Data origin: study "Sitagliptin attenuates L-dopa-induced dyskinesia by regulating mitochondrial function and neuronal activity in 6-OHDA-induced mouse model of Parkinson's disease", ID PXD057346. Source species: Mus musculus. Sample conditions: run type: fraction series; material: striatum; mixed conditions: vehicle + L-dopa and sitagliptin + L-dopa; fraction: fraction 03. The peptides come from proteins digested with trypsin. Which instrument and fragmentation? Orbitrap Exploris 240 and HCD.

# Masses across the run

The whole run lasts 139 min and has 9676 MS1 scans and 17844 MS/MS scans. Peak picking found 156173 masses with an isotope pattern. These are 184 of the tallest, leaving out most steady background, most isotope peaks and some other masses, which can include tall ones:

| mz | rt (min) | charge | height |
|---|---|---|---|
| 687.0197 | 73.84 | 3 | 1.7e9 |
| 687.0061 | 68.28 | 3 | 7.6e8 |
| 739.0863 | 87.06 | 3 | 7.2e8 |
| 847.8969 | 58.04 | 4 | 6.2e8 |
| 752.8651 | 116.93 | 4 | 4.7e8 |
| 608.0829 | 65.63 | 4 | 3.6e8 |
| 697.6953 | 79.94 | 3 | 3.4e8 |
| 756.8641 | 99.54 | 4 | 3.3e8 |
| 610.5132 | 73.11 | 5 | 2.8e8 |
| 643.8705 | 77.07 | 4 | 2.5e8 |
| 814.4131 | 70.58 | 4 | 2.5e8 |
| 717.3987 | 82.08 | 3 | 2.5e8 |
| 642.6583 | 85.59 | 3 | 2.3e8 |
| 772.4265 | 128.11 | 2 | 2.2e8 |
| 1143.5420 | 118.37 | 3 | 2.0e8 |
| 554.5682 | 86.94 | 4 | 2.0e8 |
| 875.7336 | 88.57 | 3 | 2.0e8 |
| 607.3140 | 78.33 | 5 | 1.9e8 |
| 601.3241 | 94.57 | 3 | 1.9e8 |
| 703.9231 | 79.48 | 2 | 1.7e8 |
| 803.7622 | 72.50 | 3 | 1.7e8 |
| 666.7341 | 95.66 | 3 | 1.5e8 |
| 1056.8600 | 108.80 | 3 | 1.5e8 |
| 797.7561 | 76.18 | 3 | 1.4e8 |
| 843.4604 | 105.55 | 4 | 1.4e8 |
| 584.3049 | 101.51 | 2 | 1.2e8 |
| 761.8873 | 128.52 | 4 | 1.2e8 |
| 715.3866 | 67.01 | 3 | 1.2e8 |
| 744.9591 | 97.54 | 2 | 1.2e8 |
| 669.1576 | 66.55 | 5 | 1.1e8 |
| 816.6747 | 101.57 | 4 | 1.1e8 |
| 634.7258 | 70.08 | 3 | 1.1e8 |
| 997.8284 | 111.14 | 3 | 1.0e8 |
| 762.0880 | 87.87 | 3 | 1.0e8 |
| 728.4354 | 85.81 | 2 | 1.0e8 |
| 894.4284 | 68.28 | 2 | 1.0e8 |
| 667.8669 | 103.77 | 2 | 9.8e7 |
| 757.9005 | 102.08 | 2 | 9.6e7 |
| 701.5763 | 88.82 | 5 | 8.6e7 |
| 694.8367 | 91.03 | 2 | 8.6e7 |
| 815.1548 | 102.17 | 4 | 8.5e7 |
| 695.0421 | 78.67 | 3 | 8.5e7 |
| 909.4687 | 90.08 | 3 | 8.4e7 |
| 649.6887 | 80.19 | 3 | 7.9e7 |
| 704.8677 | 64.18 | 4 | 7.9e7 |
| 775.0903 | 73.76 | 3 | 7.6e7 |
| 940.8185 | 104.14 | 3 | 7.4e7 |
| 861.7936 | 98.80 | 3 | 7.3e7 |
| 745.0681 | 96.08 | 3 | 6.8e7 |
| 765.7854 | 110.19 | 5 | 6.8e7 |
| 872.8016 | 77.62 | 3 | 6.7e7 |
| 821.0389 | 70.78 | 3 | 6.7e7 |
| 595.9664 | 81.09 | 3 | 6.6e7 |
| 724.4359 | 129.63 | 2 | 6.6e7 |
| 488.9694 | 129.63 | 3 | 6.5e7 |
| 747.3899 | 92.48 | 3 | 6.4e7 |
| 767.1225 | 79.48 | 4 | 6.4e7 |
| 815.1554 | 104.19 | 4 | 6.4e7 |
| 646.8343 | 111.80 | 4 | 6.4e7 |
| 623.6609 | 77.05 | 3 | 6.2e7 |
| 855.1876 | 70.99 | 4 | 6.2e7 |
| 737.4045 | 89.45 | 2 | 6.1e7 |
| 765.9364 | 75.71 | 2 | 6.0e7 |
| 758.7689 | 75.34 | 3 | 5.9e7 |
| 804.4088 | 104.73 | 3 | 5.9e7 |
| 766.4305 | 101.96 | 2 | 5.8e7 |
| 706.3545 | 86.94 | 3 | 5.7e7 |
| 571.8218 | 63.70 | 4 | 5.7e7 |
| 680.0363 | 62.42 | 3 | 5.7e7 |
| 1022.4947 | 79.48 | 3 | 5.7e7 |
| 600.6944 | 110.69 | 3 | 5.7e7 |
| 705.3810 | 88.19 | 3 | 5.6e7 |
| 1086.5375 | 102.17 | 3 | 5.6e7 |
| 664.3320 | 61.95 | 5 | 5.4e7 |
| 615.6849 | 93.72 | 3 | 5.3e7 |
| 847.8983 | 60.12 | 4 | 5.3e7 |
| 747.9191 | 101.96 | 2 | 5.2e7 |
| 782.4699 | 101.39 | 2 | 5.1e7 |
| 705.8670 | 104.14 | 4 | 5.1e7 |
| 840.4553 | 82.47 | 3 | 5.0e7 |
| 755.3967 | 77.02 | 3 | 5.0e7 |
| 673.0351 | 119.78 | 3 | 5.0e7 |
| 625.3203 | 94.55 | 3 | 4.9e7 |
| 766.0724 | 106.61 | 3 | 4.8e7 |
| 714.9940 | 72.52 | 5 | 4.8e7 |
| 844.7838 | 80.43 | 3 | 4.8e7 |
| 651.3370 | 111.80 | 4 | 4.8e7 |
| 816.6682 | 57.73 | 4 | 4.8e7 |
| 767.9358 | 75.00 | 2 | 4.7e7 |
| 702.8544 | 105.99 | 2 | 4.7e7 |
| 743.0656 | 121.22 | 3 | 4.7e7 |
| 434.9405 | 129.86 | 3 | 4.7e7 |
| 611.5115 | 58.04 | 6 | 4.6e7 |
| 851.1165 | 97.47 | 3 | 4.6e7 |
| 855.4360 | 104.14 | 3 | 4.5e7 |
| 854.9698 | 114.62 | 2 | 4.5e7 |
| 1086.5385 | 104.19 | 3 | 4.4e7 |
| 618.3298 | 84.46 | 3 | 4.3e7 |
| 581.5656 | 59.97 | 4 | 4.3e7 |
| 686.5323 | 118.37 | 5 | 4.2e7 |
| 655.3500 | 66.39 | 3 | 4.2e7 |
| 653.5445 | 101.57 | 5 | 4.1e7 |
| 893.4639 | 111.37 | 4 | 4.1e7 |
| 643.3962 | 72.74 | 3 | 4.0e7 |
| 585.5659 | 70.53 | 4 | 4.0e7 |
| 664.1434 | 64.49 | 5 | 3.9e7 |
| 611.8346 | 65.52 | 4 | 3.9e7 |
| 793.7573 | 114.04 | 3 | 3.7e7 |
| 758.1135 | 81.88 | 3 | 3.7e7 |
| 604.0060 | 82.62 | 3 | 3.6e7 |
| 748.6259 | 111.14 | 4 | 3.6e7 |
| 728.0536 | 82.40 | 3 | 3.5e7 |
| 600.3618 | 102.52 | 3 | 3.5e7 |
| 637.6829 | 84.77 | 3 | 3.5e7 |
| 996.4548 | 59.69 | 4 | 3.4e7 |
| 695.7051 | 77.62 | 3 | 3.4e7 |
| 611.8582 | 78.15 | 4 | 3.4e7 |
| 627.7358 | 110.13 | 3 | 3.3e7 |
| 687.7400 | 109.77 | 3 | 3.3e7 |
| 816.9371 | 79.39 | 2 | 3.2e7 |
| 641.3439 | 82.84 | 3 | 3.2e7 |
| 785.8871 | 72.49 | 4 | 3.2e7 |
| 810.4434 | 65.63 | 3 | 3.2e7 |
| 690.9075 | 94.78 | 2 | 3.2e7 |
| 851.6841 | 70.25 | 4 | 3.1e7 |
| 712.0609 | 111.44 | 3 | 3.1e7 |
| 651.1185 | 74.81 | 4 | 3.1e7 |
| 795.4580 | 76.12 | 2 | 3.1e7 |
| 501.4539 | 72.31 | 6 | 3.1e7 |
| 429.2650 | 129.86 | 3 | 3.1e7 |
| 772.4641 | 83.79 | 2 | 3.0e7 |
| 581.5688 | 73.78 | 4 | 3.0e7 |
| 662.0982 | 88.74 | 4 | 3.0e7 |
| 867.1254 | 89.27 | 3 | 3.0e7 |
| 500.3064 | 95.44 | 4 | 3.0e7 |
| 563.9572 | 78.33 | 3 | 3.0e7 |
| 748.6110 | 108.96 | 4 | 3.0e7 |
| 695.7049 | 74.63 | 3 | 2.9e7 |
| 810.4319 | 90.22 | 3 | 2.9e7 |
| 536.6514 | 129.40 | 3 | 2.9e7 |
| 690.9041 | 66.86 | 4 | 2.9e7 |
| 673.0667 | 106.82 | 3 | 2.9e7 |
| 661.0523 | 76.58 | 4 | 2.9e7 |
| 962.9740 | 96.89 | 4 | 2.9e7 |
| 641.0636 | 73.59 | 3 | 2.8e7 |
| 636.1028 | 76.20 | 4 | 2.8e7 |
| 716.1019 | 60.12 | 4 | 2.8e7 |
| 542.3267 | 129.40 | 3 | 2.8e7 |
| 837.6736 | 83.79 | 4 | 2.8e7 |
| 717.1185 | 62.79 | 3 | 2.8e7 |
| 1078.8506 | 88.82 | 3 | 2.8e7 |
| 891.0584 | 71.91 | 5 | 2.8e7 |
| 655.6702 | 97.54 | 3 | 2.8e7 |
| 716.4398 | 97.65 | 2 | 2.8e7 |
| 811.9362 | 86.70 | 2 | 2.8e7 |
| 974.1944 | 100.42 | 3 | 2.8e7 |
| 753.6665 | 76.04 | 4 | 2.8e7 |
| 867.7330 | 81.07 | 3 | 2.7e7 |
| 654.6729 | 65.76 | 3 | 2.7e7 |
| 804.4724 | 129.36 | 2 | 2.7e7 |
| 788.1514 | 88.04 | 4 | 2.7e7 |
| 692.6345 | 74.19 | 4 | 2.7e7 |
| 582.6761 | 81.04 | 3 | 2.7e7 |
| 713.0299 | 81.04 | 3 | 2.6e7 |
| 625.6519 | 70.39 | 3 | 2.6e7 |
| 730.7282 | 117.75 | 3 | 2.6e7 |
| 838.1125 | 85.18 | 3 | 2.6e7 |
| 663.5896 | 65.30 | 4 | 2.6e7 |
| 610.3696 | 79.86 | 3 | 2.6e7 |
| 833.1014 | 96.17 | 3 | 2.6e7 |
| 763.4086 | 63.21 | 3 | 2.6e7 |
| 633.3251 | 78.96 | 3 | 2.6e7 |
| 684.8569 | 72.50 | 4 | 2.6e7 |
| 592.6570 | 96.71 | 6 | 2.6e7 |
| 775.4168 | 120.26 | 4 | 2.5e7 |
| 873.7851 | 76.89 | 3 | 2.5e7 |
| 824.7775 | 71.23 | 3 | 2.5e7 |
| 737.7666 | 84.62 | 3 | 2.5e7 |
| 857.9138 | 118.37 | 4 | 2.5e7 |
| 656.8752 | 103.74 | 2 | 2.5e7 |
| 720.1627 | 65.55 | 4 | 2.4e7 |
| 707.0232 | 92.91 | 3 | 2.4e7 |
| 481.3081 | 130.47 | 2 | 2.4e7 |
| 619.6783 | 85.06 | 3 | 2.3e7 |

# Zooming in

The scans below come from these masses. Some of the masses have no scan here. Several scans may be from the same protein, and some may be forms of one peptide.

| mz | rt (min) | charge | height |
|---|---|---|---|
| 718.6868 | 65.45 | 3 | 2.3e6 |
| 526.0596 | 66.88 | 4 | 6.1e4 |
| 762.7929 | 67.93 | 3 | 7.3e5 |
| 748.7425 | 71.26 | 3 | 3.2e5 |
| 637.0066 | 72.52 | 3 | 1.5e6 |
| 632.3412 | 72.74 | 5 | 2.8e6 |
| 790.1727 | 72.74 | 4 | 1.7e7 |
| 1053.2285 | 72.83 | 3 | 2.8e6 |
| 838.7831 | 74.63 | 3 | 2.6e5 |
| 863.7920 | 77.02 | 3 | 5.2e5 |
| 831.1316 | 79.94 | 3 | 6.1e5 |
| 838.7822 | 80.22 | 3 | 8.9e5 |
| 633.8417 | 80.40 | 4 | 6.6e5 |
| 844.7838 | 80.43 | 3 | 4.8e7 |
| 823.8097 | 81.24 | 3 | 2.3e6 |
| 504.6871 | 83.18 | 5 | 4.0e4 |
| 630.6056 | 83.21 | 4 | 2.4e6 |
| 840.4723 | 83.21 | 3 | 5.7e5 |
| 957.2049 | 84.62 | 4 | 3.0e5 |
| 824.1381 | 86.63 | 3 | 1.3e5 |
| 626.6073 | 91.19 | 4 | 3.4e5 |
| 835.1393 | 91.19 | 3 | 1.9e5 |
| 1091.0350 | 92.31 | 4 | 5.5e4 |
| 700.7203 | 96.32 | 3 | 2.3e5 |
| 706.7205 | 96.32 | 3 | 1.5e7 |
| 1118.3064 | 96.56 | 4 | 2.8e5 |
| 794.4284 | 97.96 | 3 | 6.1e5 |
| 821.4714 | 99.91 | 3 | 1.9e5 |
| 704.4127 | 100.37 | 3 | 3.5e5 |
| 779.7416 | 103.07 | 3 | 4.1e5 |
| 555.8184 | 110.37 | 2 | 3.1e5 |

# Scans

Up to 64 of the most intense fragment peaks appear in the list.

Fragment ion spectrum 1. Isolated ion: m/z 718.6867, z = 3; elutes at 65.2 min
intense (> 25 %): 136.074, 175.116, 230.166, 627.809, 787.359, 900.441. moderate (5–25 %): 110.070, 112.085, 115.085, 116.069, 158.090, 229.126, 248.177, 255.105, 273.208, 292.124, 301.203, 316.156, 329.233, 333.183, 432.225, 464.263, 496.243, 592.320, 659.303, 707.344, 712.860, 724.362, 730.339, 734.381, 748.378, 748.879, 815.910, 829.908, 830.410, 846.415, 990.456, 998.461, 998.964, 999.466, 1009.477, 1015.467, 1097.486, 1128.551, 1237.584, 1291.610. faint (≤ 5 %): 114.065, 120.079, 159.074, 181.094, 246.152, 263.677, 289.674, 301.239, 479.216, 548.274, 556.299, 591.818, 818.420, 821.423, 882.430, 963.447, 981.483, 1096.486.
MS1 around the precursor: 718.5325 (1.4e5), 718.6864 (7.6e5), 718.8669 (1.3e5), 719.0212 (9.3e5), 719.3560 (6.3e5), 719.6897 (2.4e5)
Proposed sequence: [+229.1629]-AYQDRYLDLGAYYSAR
Chance of being right: 0.99
Source protein: NADH dehydrogenase [ubiquinone] 1 beta subcomplex subunit 10 (Ndufb10, Q9DCS9)
Peak labels: {"136.074": "imm(Y)", "900.441": "y8", "627.809": "b8++", "175.116": "y1", "787.359": "y7", "230.166": "whole tag", "748.879": "b11++ isotope", "846.415": "b5-NH3", "707.344": "b4", "748.378": "b11++", "712.860": "b10++", "724.362": "y12++", "1015.467": "y9", "592.320": "b3", "158.090": "y1-NH3", "464.263": "b2", "830.410": "b12++ isotope", "432.225": "b5++", "112.085": "imm(R-NH3)", "301.203": "b1", "1128.551": "y10", "1291.610": "y11", "829.908": "b12++", "659.303": "y5", "1009.477": "b6-NH3", "1237.584": "b8-NH3", "316.156": "y3-NH3", "292.124": "internal YQ", "229.126": "y2-NH3", "496.243": "y4", "333.183": "y3", "730.339": "y6", "273.208": "a1", "479.216": "y4-NH3", "548.274": "internal DRYL", "246.152": "y2", "159.074": "internal SA", "882.430": "y8-H2O"}

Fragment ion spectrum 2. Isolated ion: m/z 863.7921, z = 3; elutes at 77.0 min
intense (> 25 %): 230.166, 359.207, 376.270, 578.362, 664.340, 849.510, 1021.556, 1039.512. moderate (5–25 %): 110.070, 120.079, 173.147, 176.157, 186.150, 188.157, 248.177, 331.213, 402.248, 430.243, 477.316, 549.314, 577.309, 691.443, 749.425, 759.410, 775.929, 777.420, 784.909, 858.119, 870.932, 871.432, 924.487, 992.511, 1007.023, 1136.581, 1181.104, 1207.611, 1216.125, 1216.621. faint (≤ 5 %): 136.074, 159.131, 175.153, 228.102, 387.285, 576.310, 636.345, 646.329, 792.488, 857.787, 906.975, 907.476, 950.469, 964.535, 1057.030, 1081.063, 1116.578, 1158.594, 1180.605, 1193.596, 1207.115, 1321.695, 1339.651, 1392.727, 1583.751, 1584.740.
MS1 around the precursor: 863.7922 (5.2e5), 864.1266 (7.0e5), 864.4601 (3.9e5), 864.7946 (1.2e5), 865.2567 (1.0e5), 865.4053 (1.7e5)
Proposed sequence: [+229.1629]-EAFSLFDK[+229.1629]D[+57.0215]GDGTITTK[+229.1629]
Chance of being right: 0.75
Source protein: Calmodulin-1 (Calm1, P0DP26), if the peptide is right
Peak labels: {"230.166": "whole tag", "1039.512": "b7", "849.510": "y6", "578.362": "y3", "376.270": "y1", "359.207": "b1", "1021.556": "y8", "664.340": "b4", "577.309": "b3", "871.432": "b11++ isotope", "430.243": "b2", "870.932": "b11++", "477.316": "y2", "777.420": "b5", "775.929": "y10++", "784.909": "b9++", "691.443": "y4", "331.213": "a1", "924.487": "b6", "120.079": "imm(F)", "749.425": "a5", "1007.023": "y14++", "858.119": "p-NH3+++", "549.314": "a3", "402.248": "a2", "759.410": "b5-H2O", "636.345": "a4", "646.329": "b4-H2O", "1193.596": "y9", "857.787": "p-H2O+++", "907.476": "y12++ isotope", "792.488": "y5", "906.975": "y12++", "1057.030": "b15++", "964.535": "y7"}

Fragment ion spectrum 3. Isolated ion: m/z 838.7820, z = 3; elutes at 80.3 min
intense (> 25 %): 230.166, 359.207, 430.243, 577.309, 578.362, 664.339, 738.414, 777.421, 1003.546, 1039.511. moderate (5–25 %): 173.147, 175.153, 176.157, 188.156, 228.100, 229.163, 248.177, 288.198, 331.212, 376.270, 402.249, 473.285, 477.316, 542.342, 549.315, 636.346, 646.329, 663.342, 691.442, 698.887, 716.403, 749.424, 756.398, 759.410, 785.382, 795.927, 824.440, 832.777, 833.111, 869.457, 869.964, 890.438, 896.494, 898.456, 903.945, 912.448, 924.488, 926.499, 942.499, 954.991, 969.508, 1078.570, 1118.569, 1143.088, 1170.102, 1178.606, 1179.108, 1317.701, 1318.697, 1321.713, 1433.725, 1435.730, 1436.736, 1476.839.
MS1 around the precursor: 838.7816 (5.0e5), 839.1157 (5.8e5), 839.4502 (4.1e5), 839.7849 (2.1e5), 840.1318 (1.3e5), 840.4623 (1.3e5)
Proposed sequence: [+229.1629]-EAFSLFDK[+229.1629]DGDGT[-18.0106]ITTK[+229.1629]
Chance of being right: 0.55
Lower-ranked matches: [+229.1629]-EAFSLFDK[+229.1629]DGD[-18.0106]GTITTK[+229.1629] - 0.30
Positional isomers that this scan does not fully resolve.
Source protein: Calmodulin-1 (Calm1, P0DP26)
Peak labels, assuming the first: {"230.166": "whole tag", "738.414": "y10++", "1039.511": "b7", "664.339": "b4", "359.207": "b1", "430.243": "b2", "777.421": "b5", "577.309": "b3", "578.362": "y3", "1003.546": "y8", "376.270": "y1", "756.398": "b9++", "331.212": "a1", "477.316": "y2", "795.927": "y11++", "1118.569": "y9", "924.488": "b6", "833.111": "p-NH3+++", "549.315": "a3", "749.424": "a5", "402.249": "a2", "759.410": "b5-H2O", "969.508": "y14++", "896.494": "a6", "473.285": "internal DK[+229.1629]", "691.442": "y4", "698.887": "b8++", "869.964": "y12++ isotope", "646.329": "b4-H2O", "832.777": "p-H2O+++", "1078.570": "y16++", "903.945": "b13-NH3++", "636.346": "a4", "912.448": "b13++", "869.457": "y12++"}

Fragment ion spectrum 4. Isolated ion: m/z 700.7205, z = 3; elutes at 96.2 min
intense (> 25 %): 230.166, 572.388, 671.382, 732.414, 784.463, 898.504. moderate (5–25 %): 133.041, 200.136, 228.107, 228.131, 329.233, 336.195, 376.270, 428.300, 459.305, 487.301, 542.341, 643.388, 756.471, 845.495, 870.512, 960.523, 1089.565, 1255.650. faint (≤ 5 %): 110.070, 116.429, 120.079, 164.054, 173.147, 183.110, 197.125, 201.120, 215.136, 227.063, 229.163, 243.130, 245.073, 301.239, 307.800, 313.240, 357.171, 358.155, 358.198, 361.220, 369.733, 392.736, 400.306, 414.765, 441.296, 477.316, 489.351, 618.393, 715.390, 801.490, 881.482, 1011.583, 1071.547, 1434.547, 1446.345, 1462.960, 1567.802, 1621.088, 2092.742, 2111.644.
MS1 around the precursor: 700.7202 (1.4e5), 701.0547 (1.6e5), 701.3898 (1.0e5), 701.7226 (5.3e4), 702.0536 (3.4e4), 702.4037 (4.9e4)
Proposed sequence: [+229.1629]-VVNEINIEDLC[+57.0215]LT[-18.0106]K[+229.1629]
Chance of being right: 0.90
Source protein: CDGSH iron-sulfur domain-containing protein 2 (Cisd2, Q9CQB5)
Peak labels: {"671.382": "b4", "898.504": "b6", "732.414": "y4", "784.463": "b5", "230.166": "whole tag", "572.388": "y3", "542.341": "b3", "643.388": "a4", "329.233": "b1", "428.300": "b2", "960.523": "y6", "1255.650": "b9", "376.270": "y1", "200.136": "internal IN-CO", "228.131": "internal IN", "845.495": "y5", "870.512": "a6", "1089.565": "y7", "756.471": "a5", "459.305": "y2", "133.041": "imm(C(cam))", "1011.583": "b7", "215.136": "internal EI-CO", "358.155": "internal IED", "715.390": "y10++", "357.171": "internal NEI", "358.198": "y4-NH3++", "441.296": "y2-H2O", "301.239": "a1", "400.306": "a2", "1071.547": "y7-H2O", "245.073": "internal ED", "197.125": "internal LT[-18.0106]", "227.063": "internal ED-H2O", "243.130": "internal EI", "881.482": "b6-NH3"}

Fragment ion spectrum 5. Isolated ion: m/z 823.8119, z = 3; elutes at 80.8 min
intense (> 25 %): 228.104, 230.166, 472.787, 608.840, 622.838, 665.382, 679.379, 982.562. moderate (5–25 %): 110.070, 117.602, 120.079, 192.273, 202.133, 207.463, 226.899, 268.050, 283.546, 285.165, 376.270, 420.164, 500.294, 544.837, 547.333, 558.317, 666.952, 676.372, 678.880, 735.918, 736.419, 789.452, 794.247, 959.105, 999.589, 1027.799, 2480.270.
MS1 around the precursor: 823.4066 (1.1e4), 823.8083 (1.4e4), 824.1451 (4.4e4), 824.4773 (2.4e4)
Proposed sequence: [+229.1629]-ELK[+229.1629]DNGELLPILK[+229.1629]GEN
Chance of being right: 0.90
Source protein: Glutaredoxin-3 (Glrx3, Q9CQM9)
Peak labels: {"622.838": "b7++", "230.166": "whole tag", "679.379": "b8++", "472.787": "b4++", "982.562": "y7-NH3", "736.419": "b9++ isotope", "999.589": "y7", "735.918": "b9++", "789.452": "y5", "676.372": "y4", "558.317": "b6++", "500.294": "y7++"}

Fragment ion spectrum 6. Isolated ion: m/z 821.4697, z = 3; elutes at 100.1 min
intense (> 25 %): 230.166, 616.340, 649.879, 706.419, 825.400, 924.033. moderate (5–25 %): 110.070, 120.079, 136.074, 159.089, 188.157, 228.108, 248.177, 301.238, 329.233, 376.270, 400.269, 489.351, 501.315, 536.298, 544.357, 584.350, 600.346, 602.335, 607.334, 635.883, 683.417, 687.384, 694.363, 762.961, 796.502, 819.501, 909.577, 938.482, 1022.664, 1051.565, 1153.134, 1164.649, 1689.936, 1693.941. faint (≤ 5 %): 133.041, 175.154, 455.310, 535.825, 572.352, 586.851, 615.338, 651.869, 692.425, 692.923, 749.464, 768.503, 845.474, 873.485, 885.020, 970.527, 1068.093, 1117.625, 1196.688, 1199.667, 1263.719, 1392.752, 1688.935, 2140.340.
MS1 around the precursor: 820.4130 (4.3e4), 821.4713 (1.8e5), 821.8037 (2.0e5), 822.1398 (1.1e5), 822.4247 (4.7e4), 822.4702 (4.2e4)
Proposed sequence: [+229.1629]-VATDPK[+229.1629]EVLLLMSAC[+57.0215]K[+229.1629]
Chance of being right: 0.99
Source protein: Synaptoporin (Synpr, Q8BGN8)
Peak labels: {"616.340": "b4", "230.166": "whole tag", "924.033": "y12++", "825.400": "y5", "649.879": "b8++", "706.419": "b9++", "600.346": "b7++", "694.363": "y4", "938.482": "y6", "762.961": "b10++", "376.270": "y1", "536.298": "y2", "1051.565": "y7", "329.233": "b1", "301.238": "a1", "607.334": "y3", "1164.649": "y8", "909.577": "internal PK[+229.1629]EVLL", "584.350": "internal PK[+229.1629]E", "819.501": "b11++", "683.417": "internal PK[+229.1629]EV", "400.269": "b2", "796.502": "internal PK[+229.1629]EVL", "501.315": "b3", "1263.719": "y9", "1392.752": "y10", "535.825": "b6++", "133.041": "imm(C(cam))", "885.020": "b12++", "455.310": "internal PK[+229.1629]"}

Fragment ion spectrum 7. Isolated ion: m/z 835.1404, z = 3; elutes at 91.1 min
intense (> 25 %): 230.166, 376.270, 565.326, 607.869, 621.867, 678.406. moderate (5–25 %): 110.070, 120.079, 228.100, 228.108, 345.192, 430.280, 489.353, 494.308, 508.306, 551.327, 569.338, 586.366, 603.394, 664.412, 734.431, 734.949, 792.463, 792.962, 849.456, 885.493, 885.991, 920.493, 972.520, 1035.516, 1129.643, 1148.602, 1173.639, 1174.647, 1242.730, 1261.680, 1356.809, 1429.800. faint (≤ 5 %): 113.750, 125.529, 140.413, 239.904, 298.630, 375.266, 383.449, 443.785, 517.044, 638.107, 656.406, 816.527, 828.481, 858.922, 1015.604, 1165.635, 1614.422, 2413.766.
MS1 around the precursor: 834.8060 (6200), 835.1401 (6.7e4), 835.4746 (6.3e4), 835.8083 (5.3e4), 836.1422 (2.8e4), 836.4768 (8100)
Proposed sequence: [+229.1629]-DLK[+229.1629]AENLLLDADMNIK[+229.1629]
Chance of being right: 0.99
Source protein: Serine/threonine-protein kinase MARK1 (Mark1, Q8VHJ5) (or a close relative)
Peak labels: {"565.326": "b6++", "621.867": "b7++", "678.406": "b8++", "230.166": "whole tag", "376.270": "y1", "792.962": "b10++ isotope", "1035.516": "y7", "508.306": "b5++", "734.431": "y4", "603.394": "y3", "792.463": "b10++", "920.493": "y6", "1148.602": "y8", "489.353": "y2", "849.456": "y5", "734.949": "b9++", "345.192": "b1", "1129.643": "b6", "1261.680": "y9", "1242.730": "b7", "885.493": "b12++", "430.280": "a2", "586.366": "y3-NH3", "1015.604": "b5", "443.785": "b4++"}

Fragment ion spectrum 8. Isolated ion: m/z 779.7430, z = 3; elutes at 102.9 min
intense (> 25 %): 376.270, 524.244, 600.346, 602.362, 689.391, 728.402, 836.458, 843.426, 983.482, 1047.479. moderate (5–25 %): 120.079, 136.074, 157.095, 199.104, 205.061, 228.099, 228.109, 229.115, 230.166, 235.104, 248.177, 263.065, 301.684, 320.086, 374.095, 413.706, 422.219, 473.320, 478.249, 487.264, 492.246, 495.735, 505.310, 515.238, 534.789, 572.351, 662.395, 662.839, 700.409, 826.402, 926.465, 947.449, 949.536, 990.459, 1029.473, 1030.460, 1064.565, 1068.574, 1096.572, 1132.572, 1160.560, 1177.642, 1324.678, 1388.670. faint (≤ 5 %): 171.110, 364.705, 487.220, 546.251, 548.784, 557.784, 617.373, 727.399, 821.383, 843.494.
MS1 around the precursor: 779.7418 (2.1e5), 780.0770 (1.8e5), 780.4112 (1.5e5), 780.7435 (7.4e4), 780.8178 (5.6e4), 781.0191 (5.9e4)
Proposed sequence: [+229.1629]-EQLQDM[+15.9949]GLIDLFSPEK[+229.1629]
Chance of being right: 0.99
Source protein: Antithrombin-III (Serpinc1, P32261)
Peak labels: {"602.362": "y3", "689.391": "y4", "1047.479": "b7", "843.426": "b5", "600.346": "b3", "836.458": "y5", "728.402": "b4", "376.270": "y1", "983.482": "b7-CH4SO", "487.264": "b2", "505.310": "y2", "230.166": "whole tag", "301.684": "y3++", "120.079": "imm(F)", "1160.560": "b8", "1064.565": "y7", "990.459": "b6", "1324.678": "b10-CH4SO", "263.065": "internal DM[+15.9949]", "1132.572": "a8", "1388.670": "b10", "700.409": "a4", "320.086": "internal DM[+15.9949]G", "926.465": "b6-CH4SO", "1096.572": "b8-CH4SO", "229.115": "internal ID", "572.351": "a3", "1177.642": "y8", "949.536": "y6", "235.104": "internal FS", "1029.473": "b7-H2O", "826.402": "b5-NH3", "205.061": "internal M[+15.9949]G", "1030.460": "b7-NH3", "171.110": "internal GL"}

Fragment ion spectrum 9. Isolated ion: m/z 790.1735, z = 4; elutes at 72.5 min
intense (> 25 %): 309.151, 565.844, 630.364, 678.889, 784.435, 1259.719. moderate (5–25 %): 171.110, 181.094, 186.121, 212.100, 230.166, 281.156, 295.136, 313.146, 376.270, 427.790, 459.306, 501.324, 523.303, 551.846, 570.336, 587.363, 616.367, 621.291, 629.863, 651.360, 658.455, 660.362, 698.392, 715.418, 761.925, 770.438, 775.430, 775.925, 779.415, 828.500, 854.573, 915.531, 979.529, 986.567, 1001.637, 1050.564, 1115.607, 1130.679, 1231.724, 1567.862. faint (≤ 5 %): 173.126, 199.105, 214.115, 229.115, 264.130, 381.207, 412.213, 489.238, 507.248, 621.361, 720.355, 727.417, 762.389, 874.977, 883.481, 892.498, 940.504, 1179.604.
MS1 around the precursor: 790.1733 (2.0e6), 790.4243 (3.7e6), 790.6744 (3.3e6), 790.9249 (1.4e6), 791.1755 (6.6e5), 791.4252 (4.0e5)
Proposed sequence: [+229.1629]-AK[+229.1629]PVFEEPPNPTNVEASLQQM[+15.9949]K[+229.1629]
Chance of being right: 0.99
Source protein: Tropomodulin-2 (Tmod2, Q9JKK7)
Peak labels: {"630.364": "b7++", "784.435": "b10++", "678.889": "b8++", "1259.719": "b7", "309.151": "internal PPN", "565.844": "b6++", "376.270": "y1", "587.363": "y3-CH4SO", "715.418": "y4-CH4SO", "651.360": "y3", "459.306": "y2-CH4SO", "779.415": "y4", "523.303": "y2", "658.455": "b2", "1130.679": "b6", "230.166": "whole tag", "501.324": "b5++", "313.146": "internal NPT", "775.925": "b10-NH3++", "915.531": "y6-CH4SO", "986.567": "y7-CH4SO", "427.790": "b4++", "295.136": "internal NPT-H2O", "1231.724": "a7", "181.094": "internal PT-H2O", "1115.607": "y8-CH4SO", "212.100": "internal PN", "171.110": "internal PT-CO", "828.500": "y5-CH4SO", "775.430": "b10-H2O++", "979.529": "y6", "1567.862": "b10", "186.121": "internal NV-CO", "854.573": "b4", "621.291": "internal PPNPTN", "1050.564": "y7", "1001.637": "b5", "892.498": "y5", "621.361": "b7-H2O++", "762.389": "y4-NH3", "412.213": "internal PTNV", "1179.604": "y8", "199.105": "internal PT", "214.115": "internal NV", "940.504": "b13++", "874.977": "b12-NH3++", "507.248": "internal PPNPT", "229.115": "internal VE", "883.481": "b12++", "727.417": "b9++"}

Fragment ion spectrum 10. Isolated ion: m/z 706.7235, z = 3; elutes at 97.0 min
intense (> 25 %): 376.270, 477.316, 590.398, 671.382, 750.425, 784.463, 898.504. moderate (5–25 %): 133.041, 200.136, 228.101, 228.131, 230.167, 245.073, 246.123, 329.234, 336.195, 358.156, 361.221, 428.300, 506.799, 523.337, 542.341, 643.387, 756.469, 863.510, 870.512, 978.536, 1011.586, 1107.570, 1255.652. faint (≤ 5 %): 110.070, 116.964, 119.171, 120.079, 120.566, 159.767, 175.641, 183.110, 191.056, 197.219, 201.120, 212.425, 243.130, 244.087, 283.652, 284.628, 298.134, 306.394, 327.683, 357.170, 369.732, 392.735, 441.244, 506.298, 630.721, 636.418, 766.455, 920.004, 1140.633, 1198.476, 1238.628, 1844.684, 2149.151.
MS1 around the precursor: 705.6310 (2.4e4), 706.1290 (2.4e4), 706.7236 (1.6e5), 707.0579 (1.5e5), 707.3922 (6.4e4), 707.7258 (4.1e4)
Against scan 4, this peptide measures about 18.01 Da heavier. The peaks in common include scan 4's b2, b3, b4, b5, b6, b7, b9 and y1. Shifted by that mass: scan 4's y2 to 477.316, y3 to 590.398, y4 to 750.425, y5 to 863.510, y6 to 978.536.
Proposed sequence: [+229.1629]-VVNEINIEDLC[+57.0215]LTK[+229.1629]
Chance of being right: 0.99
Source protein: CDGSH iron-sulfur domain-containing protein 2 (Cisd2, Q9CQB5)
Peak labels: {"671.382": "b4", "898.504": "b6", "477.316": "y2", "590.398": "y3", "750.425": "y4", "376.270": "y1", "784.463": "b5", "230.167": "whole tag", "542.341": "b3", "1255.652": "b9", "428.300": "b2", "643.387": "a4", "329.234": "b1", "200.136": "internal IN-CO", "133.041": "imm(C(cam))", "228.131": "internal IN", "978.536": "y6", "756.469": "a5", "358.156": "internal IED", "870.512": "a6", "1011.586": "b7", "1107.570": "y7", "245.073": "internal ED", "863.510": "y5", "1238.628": "b9-NH3", "357.170": "internal NEI", "243.130": "internal EI", "766.455": "b5-H2O", "1140.633": "b8", "244.087": "internal NE"}

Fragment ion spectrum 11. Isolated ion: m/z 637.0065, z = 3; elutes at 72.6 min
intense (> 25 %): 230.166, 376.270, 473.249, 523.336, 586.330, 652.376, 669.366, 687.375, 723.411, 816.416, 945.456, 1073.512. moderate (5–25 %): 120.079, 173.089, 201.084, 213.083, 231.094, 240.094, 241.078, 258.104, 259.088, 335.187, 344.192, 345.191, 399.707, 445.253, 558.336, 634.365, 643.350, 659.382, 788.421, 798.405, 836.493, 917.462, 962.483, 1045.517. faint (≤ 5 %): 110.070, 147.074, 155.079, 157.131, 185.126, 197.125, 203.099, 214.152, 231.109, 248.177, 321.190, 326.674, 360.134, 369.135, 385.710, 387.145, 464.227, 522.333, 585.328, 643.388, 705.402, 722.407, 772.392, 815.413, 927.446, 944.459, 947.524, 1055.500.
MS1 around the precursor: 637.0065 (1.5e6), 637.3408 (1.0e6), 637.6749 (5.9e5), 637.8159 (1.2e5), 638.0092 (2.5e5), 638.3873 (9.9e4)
Proposed sequence: [+229.1629]-DQLTEEQIAEFK[+229.1629]
Chance of being right: 0.99
Source protein: Calmodulin-1 (Calm1, P0DP26) (or a close relative)
Peak labels: {"723.411": "y4", "816.416": "b5", "523.336": "y2", "586.330": "b3", "945.456": "b6", "687.375": "b4", "1073.512": "b7", "652.376": "y3", "376.270": "y1", "473.249": "b2", "669.366": "b4-H2O", "230.166": "whole tag", "836.493": "y5", "788.421": "a5", "240.094": "internal EQ-H2O", "558.336": "a3", "1045.517": "a7", "917.462": "a6", "241.078": "internal EE-H2O", "345.191": "b1", "634.365": "y3-H2O", "259.088": "internal EE", "798.405": "b5-H2O", "231.094": "internal TE", "120.079": "imm(F)", "258.104": "internal EQ", "201.084": "internal AE", "213.083": "internal TE-H2O", "659.382": "a4", "445.253": "a2", "173.089": "internal AE-CO", "1055.500": "b7-H2O", "360.134": "internal TEE", "185.126": "internal IA", "705.402": "y4-H2O", "369.135": "internal EEQ-H2O", "157.131": "internal IA-CO", "203.099": "internal TE-CO", "947.524": "y6-NH3", "927.446": "b6-H2O", "387.145": "internal EEQ"}

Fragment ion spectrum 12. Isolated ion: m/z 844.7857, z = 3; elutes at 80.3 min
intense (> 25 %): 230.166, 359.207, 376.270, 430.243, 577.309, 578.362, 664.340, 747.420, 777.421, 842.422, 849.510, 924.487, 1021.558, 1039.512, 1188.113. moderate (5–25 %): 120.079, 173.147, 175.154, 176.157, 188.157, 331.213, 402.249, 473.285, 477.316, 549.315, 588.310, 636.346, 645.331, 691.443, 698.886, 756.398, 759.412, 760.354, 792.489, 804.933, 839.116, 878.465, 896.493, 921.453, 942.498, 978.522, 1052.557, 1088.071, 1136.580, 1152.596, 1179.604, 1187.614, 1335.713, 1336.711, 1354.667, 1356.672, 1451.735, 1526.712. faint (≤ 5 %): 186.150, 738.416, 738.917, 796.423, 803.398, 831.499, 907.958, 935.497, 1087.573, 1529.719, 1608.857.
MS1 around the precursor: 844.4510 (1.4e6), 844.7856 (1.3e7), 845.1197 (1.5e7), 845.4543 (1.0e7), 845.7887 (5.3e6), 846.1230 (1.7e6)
Proposed sequence: [+229.1629]-EAFSLFDK[+229.1629]DGDGTITTK[+229.1629]
Chance of being right: 0.99
Source protein: Calmodulin-1 (Calm1, P0DP26)
Peak labels: {"230.166": "whole tag", "747.420": "y10++", "1039.512": "b7", "849.510": "y6", "664.340": "b4", "359.207": "b1", "578.362": "y3", "430.243": "b2", "577.309": "b3", "777.421": "b5", "1021.558": "y8", "842.422": "b11++", "376.270": "y1", "924.487": "b6", "756.398": "b9++", "477.316": "y2", "645.331": "internal DK[+229.1629]DG", "804.933": "y11++", "331.213": "a1", "1136.580": "y9", "691.443": "y4", "402.249": "a2", "549.315": "a3", "473.285": "internal DK[+229.1629]", "759.412": "b5-H2O", "839.116": "p-NH3+++", "636.346": "a4", "921.453": "b13++", "978.522": "y14++", "1088.071": "y16++ isotope", "698.886": "b8++", "878.465": "y12++", "792.489": "y5", "588.310": "internal DK[+229.1629]D", "120.079": "imm(F)", "896.493": "a6", "738.917": "y10-H2O++ isotope", "738.416": "y10-H2O++", "831.499": "y6-H2O", "1087.573": "y16++", "796.423": "y11-NH3++", "1608.857": "y11"}

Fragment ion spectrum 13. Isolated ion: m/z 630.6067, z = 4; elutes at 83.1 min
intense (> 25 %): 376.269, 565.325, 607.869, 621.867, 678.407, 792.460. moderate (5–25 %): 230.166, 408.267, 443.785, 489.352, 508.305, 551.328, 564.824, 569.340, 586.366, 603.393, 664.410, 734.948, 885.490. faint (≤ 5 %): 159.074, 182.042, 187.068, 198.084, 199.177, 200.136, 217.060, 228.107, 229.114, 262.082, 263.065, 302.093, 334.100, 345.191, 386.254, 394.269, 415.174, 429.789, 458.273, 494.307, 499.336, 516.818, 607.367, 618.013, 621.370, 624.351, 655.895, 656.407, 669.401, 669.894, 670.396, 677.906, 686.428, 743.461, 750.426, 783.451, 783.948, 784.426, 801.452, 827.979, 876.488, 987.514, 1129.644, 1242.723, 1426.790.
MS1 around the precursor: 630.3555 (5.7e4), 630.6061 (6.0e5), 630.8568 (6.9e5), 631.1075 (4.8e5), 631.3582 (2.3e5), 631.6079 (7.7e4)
Against scan 7, the neutral mass is about 16.00 Da heavier. Recurring here: scan 7's b7++, b8++, b9++, b10++, b12++, y1, y2 and y3. Shifted by that mass: that scan's y4 to 750.426.
Proposed sequence: [+229.1629]-DLK[+229.1629]AENLLLDADM[+15.9949]NIK[+229.1629]
Chance of being right: 0.99
Source protein: Serine/threonine-protein kinase MARK1 (Mark1, Q8VHJ5) (or a close relative)
Peak labels: {"565.325": "b6++", "621.867": "b7++", "376.269": "y1", "678.407": "b8++", "792.460": "b10++", "489.352": "y2", "508.305": "b5++", "603.393": "y3", "885.490": "b12++", "230.166": "whole tag", "408.267": "b3++", "443.785": "b4++", "734.948": "b9++", "586.366": "y3-NH3", "686.428": "y4-CH4SO", "263.065": "internal DM[+15.9949]", "801.452": "y5-CH4SO", "345.191": "b1", "1129.644": "b6", "229.114": "internal LD", "669.401": "b8-H2O++", "750.426": "y4", "302.093": "internal DAD", "262.082": "internal M[+15.9949]N", "187.068": "internal DA", "159.074": "internal DA-CO", "670.396": "b8-NH3++ isotope", "669.894": "b8-NH3++", "783.948": "b10-NH3++", "334.100": "internal ADM[+15.9949]", "827.979": "b11++", "987.514": "y7-CH4SO", "1242.723": "b7", "876.488": "b12-H2O++", "783.451": "b10-H2O++", "415.174": "internal LDAD", "458.273": "b2"}

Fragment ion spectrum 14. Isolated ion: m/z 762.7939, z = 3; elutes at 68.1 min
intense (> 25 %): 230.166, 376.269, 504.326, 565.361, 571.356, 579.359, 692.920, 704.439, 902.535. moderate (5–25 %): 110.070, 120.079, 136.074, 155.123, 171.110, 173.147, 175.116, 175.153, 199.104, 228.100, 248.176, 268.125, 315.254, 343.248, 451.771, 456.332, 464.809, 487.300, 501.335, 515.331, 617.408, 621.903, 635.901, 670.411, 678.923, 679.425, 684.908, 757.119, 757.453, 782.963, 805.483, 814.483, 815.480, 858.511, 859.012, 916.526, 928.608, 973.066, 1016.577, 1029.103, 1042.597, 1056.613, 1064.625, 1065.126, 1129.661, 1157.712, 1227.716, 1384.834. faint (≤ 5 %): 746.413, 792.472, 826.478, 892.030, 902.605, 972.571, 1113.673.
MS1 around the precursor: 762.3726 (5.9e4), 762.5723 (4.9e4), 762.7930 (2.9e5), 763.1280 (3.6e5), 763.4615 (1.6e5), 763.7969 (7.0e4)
Proposed sequence: [+229.1629]-IIDK[+229.1629]TQLNPTSLQK[+229.1629]
Chance of being right: 0.99
Source protein: Serine/threonine-protein kinase MARK1 (Mark1, Q8VHJ5) (or a close relative)
Peak labels: {"230.166": "whole tag", "902.535": "y6", "579.359": "b6++", "692.920": "b8++", "571.356": "b3", "704.439": "y4", "376.269": "y1", "504.326": "y2", "635.901": "b7++", "1016.577": "y7", "343.248": "b1", "617.408": "y3", "805.483": "y5", "757.453": "p-NH3+++ isotope", "315.254": "a1", "515.331": "b5++", "1384.834": "b8", "456.332": "b2", "859.012": "y11++ isotope", "757.119": "p-NH3+++", "782.963": "b10-H2O++", "464.809": "b4++", "1157.712": "b6", "451.771": "y6++", "487.300": "y2-NH3", "928.608": "b4", "858.511": "y11++", "199.104": "internal PT", "1129.661": "y8", "171.110": "internal PT-CO", "892.030": "b12++", "826.478": "b11-H2O++", "972.571": "y13++"}

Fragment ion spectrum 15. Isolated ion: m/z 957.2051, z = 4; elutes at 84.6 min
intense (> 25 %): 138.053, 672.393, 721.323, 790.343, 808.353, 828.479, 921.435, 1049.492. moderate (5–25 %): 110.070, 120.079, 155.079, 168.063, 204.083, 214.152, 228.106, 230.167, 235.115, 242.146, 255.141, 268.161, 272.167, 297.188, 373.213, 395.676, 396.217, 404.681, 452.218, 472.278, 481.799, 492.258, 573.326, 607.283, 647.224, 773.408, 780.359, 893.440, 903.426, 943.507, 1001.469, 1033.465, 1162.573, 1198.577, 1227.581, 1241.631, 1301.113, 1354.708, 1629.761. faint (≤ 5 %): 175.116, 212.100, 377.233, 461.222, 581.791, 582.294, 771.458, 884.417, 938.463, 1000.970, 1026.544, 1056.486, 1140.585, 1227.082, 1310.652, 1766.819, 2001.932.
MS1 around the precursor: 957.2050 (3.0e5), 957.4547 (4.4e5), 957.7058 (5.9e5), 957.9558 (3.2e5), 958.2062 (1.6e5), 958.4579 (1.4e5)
Proposed sequence: [+229.1629]-FDDNSIQLFGPGIQPHHC[+57.0215]DLTNM[+15.9949]DGVVTVTPR
Chance of being right: 0.99
Source protein: Afadin (Afdn, Q9QZQ1)
Peak labels: {"808.353": "b5", "1049.492": "b7", "790.343": "b5-H2O", "828.479": "y8", "921.435": "b6", "721.323": "b4", "672.393": "y6", "120.079": "imm(F)", "607.283": "b3", "780.359": "a5", "573.326": "y5", "893.440": "a6", "230.167": "whole tag", "1162.573": "b8", "903.426": "b6-H2O", "492.258": "b2", "943.507": "y9", "373.213": "y3", "1629.761": "y15-CH4SO", "110.070": "imm(H)", "235.115": "internal PH", "272.167": "y2", "242.146": "internal IQ", "255.141": "y2-NH3", "214.152": "internal IQ-CO", "396.217": "internal PGIQ", "1354.708": "y13-CH4SO", "1241.631": "y12-CH4SO", "155.079": "internal GP", "647.224": "internal PHHC[+57.0215]D", "472.278": "y4", "268.161": "internal PGI", "771.458": "y7", "175.116": "y1", "1140.585": "y11-CH4SO", "1766.819": "y16-CH4SO", "212.100": "internal GPG", "377.233": "b1", "1026.544": "y10-CH4SO"}

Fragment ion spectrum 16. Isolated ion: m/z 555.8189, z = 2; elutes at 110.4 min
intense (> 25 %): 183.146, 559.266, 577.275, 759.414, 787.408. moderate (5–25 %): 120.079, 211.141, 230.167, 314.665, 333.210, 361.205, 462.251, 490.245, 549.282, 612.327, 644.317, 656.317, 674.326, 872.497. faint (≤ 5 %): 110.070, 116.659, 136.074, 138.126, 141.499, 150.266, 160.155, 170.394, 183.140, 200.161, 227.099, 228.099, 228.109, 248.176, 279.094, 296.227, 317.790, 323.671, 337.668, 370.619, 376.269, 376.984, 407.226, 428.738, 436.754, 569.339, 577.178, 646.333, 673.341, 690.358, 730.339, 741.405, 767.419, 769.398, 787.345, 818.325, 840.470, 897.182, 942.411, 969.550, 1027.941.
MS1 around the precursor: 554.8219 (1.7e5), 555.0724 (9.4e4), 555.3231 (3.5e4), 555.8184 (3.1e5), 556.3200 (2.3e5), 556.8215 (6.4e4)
Proposed sequence: unassigned

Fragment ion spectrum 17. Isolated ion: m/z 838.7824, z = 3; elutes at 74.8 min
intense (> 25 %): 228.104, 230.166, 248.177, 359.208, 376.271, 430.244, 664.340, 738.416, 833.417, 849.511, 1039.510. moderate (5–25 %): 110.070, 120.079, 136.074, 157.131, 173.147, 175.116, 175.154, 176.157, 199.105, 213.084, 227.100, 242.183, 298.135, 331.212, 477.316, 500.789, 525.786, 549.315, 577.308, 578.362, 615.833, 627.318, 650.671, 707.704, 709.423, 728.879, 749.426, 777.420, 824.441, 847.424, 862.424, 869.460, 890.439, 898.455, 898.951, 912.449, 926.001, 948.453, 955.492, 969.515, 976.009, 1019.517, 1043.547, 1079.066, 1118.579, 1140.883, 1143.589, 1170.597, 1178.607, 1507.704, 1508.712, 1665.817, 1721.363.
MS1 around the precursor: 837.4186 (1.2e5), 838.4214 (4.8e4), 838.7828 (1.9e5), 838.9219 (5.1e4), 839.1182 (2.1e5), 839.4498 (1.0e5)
Proposed sequence: [+229.1629]-EAFSLFDK[+229.1629]D[-18.0106]GDGTITTK[+229.1629]
Chance of being right: 0.45
Lower-ranked matches: [+229.1629]-EAFSLFDK[+229.1629]DGD[-18.0106]GTITTK[+229.1629] - 0.45
Positional isomers that this scan does not fully resolve.
Source protein: Calmodulin-1 (Calm1, P0DP26)
Peak labels, assuming the first: {"230.166": "whole tag", "849.511": "y6", "833.417": "b11++", "376.271": "y1", "359.208": "b1", "1039.510": "b7", "738.416": "y10++", "430.244": "b2", "664.340": "b4", "120.079": "imm(F)", "578.362": "y3", "477.316": "y2", "577.308": "b3", "331.212": "a1", "549.315": "a3", "777.420": "b5", "912.449": "b13++", "969.515": "y14++", "627.318": "internal DK[+229.1629]D[-18.0106]G", "749.426": "a5", "1118.579": "y9", "1019.517": "b15++", "869.460": "y12++", "926.001": "y13++", "1665.817": "b11"}

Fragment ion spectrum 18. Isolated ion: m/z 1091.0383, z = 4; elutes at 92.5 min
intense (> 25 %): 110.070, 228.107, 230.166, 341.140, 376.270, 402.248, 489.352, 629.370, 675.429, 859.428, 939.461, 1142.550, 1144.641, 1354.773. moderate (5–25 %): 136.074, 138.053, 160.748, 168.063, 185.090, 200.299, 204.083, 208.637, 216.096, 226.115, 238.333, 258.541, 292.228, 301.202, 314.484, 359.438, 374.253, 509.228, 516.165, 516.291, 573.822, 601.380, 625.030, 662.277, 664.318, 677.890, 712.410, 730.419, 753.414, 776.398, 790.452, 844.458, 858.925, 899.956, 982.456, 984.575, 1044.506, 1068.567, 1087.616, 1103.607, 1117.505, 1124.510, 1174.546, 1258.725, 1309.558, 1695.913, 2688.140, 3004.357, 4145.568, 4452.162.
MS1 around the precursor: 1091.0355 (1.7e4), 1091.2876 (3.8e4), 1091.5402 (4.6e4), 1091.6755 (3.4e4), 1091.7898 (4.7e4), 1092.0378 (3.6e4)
Proposed sequence: no peptide assigned

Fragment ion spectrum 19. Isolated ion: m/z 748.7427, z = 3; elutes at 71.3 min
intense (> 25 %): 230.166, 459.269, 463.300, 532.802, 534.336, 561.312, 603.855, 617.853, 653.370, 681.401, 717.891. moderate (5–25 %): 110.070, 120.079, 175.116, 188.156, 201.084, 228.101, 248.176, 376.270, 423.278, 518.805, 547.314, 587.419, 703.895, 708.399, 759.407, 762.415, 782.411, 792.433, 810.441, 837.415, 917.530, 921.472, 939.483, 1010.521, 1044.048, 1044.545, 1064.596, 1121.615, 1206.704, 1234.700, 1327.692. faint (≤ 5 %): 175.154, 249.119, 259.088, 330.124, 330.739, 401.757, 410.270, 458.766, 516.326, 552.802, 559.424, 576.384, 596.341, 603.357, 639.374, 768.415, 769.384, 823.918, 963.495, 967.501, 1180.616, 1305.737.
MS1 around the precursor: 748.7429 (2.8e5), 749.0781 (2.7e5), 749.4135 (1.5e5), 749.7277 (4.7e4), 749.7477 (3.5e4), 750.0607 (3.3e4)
Proposed sequence: [+229.1629]-K[+229.1629]TNDFGLAEEFASK[+229.1629]
Chance of being right: 0.99
Source protein: Protein TANC1 (Tanc1, Q0VGY8)
Peak labels: {"459.269": "b4++", "561.312": "b6++", "617.853": "b7++", "534.336": "y3", "230.166": "whole tag", "681.401": "y4", "463.300": "y2", "653.370": "b8++", "717.891": "b9++", "532.802": "b5++", "376.270": "y1", "810.441": "y5", "917.530": "b4", "782.411": "b10++", "1010.521": "y7", "1121.615": "b6", "939.483": "y6", "120.079": "imm(F)", "792.433": "y5-H2O", "201.084": "internal AE", "1206.704": "a7", "587.419": "b1", "1064.596": "b5", "1327.692": "y10", "1234.700": "b7", "921.472": "y6-H2O", "259.088": "internal EE", "1180.616": "y9", "401.757": "b3++", "516.326": "y3-H2O", "1305.737": "b8", "559.424": "a1", "552.802": "b6-NH3++", "330.124": "internal AEE"}

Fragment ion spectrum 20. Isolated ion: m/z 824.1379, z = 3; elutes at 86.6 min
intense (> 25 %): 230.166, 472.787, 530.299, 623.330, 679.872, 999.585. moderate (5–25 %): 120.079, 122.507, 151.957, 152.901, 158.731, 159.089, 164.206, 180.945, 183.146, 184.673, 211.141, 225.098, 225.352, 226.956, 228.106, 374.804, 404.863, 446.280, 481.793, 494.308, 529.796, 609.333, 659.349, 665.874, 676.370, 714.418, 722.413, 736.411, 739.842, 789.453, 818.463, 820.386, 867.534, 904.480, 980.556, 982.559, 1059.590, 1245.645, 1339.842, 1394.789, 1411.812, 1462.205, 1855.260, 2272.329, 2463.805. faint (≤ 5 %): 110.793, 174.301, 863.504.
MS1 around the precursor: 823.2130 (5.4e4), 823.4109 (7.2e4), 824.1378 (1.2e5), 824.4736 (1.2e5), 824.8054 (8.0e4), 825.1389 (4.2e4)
Against scan 5, this peptide measures about 0.98 Da heavier. Shared peaks include that scan's b4++, y4, y5 and y7. Shifted by that mass, divided by the ion's charge: scan 5's b7++ to 623.330, b8++ to 679.872, b9++ to 736.411.
Proposed sequence: [+229.1629]-ELK[+229.1629]DN[+0.9840]GELLPILK[+229.1629]GEN
Chance of being right: 0.90
Source protein: Glutaredoxin-3 (Glrx3, Q9CQM9)
Peak labels: {"530.299": "b5++", "623.330": "b7++", "999.585": "y7", "230.166": "whole tag", "472.787": "b4++", "679.872": "b8++", "736.411": "b9++", "676.370": "y4", "1411.812": "y11", "1059.590": "b5", "789.453": "y5", "211.141": "internal LP", "982.559": "y7-NH3", "818.463": "p-NH3+++", "1245.645": "b7", "183.146": "internal LP-CO", "867.534": "internal PILK[+229.1629]GE", "1394.789": "y11-NH3", "659.349": "y4-NH3"}

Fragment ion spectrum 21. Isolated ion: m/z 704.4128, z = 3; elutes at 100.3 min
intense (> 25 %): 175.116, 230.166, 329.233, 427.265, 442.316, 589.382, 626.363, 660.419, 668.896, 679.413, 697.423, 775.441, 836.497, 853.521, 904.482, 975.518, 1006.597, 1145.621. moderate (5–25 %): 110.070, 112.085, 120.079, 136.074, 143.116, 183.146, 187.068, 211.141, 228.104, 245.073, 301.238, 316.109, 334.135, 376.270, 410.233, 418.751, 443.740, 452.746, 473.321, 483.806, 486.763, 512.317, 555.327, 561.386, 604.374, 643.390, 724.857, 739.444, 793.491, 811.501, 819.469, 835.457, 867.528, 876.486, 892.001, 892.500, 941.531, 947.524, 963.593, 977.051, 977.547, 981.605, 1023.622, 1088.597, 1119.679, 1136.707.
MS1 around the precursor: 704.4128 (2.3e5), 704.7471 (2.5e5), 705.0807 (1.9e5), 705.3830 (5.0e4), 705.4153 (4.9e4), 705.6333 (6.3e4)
Proposed sequence: [+229.1629]-VLFADEALGLPLAQLRR
Chance of being right: 0.99
Source protein: Protein phosphatase 1 regulatory subunit 3F (Ppp1r3f, Q9JIG4)
Peak labels: {"775.441": "b5", "975.518": "b7", "904.482": "b6", "853.521": "y7", "836.497": "y7-NH3", "175.116": "y1", "230.166": "whole tag", "427.265": "y7++", "589.382": "b3", "1145.621": "b9", "660.419": "b4", "442.316": "b2", "329.233": "b1", "679.413": "internal PLAQLR", "668.896": "y12++", "1006.597": "y9-NH3", "626.363": "y5-NH3", "120.079": "imm(F)", "892.500": "y16++ isotope", "183.146": "internal LP-CO", "1023.622": "y9", "1088.597": "b8", "245.073": "internal DE", "876.486": "a6", "418.751": "y7-NH3++", "301.238": "a1", "604.374": "y11++", "739.444": "y6-NH3", "410.233": "internal PLAQ", "892.001": "y16++", "112.085": "imm(R-NH3)", "483.806": "y8++", "512.317": "y9++", "316.109": "internal ADE", "835.457": "y15++", "211.141": "internal LP", "643.390": "y5", "1119.679": "y10-NH3", "947.524": "a7", "1136.707": "y10", "555.327": "y4-NH3", "187.068": "internal AD", "561.386": "a3", "334.135": "internal FAD"}

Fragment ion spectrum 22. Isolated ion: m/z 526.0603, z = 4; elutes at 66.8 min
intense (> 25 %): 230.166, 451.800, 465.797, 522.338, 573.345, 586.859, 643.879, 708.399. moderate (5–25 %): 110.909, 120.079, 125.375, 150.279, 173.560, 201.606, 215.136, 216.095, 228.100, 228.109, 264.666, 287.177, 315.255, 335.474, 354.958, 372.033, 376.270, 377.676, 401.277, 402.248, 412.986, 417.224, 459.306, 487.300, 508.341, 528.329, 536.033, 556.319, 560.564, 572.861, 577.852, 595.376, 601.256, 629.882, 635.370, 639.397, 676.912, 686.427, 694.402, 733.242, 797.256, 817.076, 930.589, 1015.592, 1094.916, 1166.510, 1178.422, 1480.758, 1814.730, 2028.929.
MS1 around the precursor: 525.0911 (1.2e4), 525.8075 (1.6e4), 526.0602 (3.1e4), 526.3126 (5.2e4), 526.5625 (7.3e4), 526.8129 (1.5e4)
Proposed sequence: [+229.1629]-K[+229.1629]LTELENELNT[-18.0106]K[+229.1629]
Chance of being right: 0.90
Source protein: Afadin (Afdn, Q9QZQ1)
Peak labels: {"465.797": "b4++", "586.859": "b6++", "573.345": "y3", "643.879": "b7++", "522.338": "b5++", "708.399": "b8++", "230.166": "whole tag", "376.270": "y1", "686.427": "y4", "459.306": "y2", "401.277": "b3++", "556.319": "y3-NH3", "635.370": "b7-NH3++", "215.136": "internal LT", "287.177": "y3++", "577.852": "b6-H2O++", "930.589": "b4"}

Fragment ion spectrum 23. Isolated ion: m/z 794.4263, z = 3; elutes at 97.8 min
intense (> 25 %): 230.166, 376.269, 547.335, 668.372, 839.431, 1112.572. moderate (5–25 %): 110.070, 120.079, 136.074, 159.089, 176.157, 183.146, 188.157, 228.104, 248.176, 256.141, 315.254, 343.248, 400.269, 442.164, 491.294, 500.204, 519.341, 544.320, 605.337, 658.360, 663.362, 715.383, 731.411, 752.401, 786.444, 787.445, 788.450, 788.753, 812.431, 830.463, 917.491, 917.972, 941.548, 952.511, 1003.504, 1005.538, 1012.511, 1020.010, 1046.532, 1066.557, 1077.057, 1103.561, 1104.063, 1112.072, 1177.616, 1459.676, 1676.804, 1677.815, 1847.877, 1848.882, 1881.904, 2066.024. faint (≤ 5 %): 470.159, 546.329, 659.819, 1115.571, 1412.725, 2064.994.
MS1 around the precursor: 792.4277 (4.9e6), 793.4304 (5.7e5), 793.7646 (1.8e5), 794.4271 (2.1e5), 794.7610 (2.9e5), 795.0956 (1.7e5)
Proposed sequence: [+229.1629]-IGFPWSEIRNISFNDK[+229.1629]
Chance of being right: 0.99
Source protein: Radixin (Rdx, P26043) (or a close relative)
Peak labels: {"230.166": "whole tag", "376.269": "y1", "547.335": "b3", "668.372": "y9++", "839.431": "y5", "400.269": "b2", "917.972": "y13++", "519.341": "a3", "1046.532": "b7", "1020.010": "y15++", "120.079": "imm(F)", "315.254": "a1", "343.248": "b1", "605.337": "y3", "1003.504": "b15++", "830.463": "b5", "917.491": "b6", "752.401": "y4", "952.511": "y6", "1066.557": "y7", "159.089": "imm(W)", "491.294": "y2", "658.360": "b9++", "715.383": "b10++", "500.204": "internal PWSE", "788.753": "p-NH3+++", "1412.725": "b10-NH3"}

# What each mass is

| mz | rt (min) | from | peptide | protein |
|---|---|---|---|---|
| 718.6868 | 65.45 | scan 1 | [+229.1629]-AYQDRYLDLGAYYSAR | Ndufb10 |
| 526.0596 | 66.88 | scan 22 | [+229.1629]-K[+229.1629]LTELENELNT[-18.0106]K[+229.1629] | Afdn |
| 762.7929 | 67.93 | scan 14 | [+229.1629]-IIDK[+229.1629]TQLNPTSLQK[+229.1629] | Mark1 (or a close relative) |
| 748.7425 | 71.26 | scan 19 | [+229.1629]-K[+229.1629]TNDFGLAEEFASK[+229.1629] | Tanc1 |
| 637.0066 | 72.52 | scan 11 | [+229.1629]-DQLTEEQIAEFK[+229.1629] | Calm1 (or a close relative) |
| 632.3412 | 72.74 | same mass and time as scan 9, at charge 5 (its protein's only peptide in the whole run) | [+229.1629]-AK[+229.1629]PVFEEPPNPTNVEASLQQM[+15.9949]K[+229.1629] | Tmod2 (rests on one peptide) |
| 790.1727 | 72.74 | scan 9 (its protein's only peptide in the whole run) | [+229.1629]-AK[+229.1629]PVFEEPPNPTNVEASLQQM[+15.9949]K[+229.1629] | Tmod2 (rests on one peptide) |
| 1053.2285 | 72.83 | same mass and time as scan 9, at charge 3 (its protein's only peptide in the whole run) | [+229.1629]-AK[+229.1629]PVFEEPPNPTNVEASLQQM[+15.9949]K[+229.1629] | Tmod2 (rests on one peptide) |
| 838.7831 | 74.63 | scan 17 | [+229.1629]-EAFSLFDK[+229.1629]D[-18.0106]GDGTITTK[+229.1629] (site uncertain) | Calm1 |
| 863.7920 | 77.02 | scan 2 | [+229.1629]-EAFSLFDK[+229.1629]D[+57.0215]GDGTITTK[+229.1629] (uncertain) | Calm1, if the peptide is right |
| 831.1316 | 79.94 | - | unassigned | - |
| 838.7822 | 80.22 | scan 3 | [+229.1629]-EAFSLFDK[+229.1629]DGDGT[-18.0106]ITTK[+229.1629] (site uncertain) | Calm1 |
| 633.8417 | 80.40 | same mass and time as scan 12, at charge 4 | [+229.1629]-EAFSLFDK[+229.1629]DGDGTITTK[+229.1629] | Calm1 |
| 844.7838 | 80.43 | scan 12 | [+229.1629]-EAFSLFDK[+229.1629]DGDGTITTK[+229.1629] | Calm1 |
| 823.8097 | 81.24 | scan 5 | [+229.1629]-ELK[+229.1629]DNGELLPILK[+229.1629]GEN | Glrx3 |
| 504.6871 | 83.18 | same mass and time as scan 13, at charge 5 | [+229.1629]-DLK[+229.1629]AENLLLDADM[+15.9949]NIK[+229.1629] | Mark1 (or a close relative) |
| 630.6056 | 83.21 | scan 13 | [+229.1629]-DLK[+229.1629]AENLLLDADM[+15.9949]NIK[+229.1629] | Mark1 (or a close relative) |
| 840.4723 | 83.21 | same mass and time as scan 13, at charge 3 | [+229.1629]-DLK[+229.1629]AENLLLDADM[+15.9949]NIK[+229.1629] | Mark1 (or a close relative) |
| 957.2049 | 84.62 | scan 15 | [+229.1629]-FDDNSIQLFGPGIQPHHC[+57.0215]DLTNM[+15.9949]DGVVTVTPR | Afdn |
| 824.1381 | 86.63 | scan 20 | [+229.1629]-ELK[+229.1629]DN[+0.9840]GELLPILK[+229.1629]GEN | Glrx3 |
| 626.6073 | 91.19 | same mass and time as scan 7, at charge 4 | [+229.1629]-DLK[+229.1629]AENLLLDADMNIK[+229.1629] | Mark1 (or a close relative) |
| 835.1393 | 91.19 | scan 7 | [+229.1629]-DLK[+229.1629]AENLLLDADMNIK[+229.1629] | Mark1 (or a close relative) |
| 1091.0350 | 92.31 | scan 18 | unassigned | - |
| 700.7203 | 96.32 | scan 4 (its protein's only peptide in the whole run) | [+229.1629]-VVNEINIEDLC[+57.0215]LT[-18.0106]K[+229.1629] | Cisd2 (rests on one peptide) |
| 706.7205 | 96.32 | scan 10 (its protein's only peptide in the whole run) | [+229.1629]-VVNEINIEDLC[+57.0215]LTK[+229.1629] | Cisd2 (rests on one peptide) |
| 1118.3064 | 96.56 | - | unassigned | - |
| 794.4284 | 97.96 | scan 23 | [+229.1629]-IGFPWSEIRNISFNDK[+229.1629] | Rdx (or a close relative) |
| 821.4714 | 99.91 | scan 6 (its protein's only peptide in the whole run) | [+229.1629]-VATDPK[+229.1629]EVLLLMSAC[+57.0215]K[+229.1629] | Synpr (rests on one peptide) |
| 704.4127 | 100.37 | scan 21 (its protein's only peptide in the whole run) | [+229.1629]-VLFADEALGLPLAQLRR | Ppp1r3f (rests on one peptide) |
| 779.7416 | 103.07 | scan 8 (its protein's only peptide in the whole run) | [+229.1629]-EQLQDM[+15.9949]GLIDLFSPEK[+229.1629] | Serpinc1 (rests on one peptide) |
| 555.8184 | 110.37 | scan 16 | unassigned | - |

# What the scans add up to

- Scans 3, 11, 12 and 17: 2 peptides of Calmodulin-1 (Calm1, P0DP26). These scans cover residues 3-31 of its 149 residues. 1 of the peptides could also come from a close relative. Scan 2 may belong here too.
- Scans 7, 13 and 14: 2 peptides of Serine/threonine-protein kinase MARK1 (Mark1, Q8VHJ5). These scans cover residues 90-103 and 182-197 of its 795 residues. Each could also come from a close relative.
- Scans 15 and 22: 2 peptides of Afadin (Afdn, Q9QZQ1). These scans cover residues 433-464 and 1809-1820 of its 1820 residues.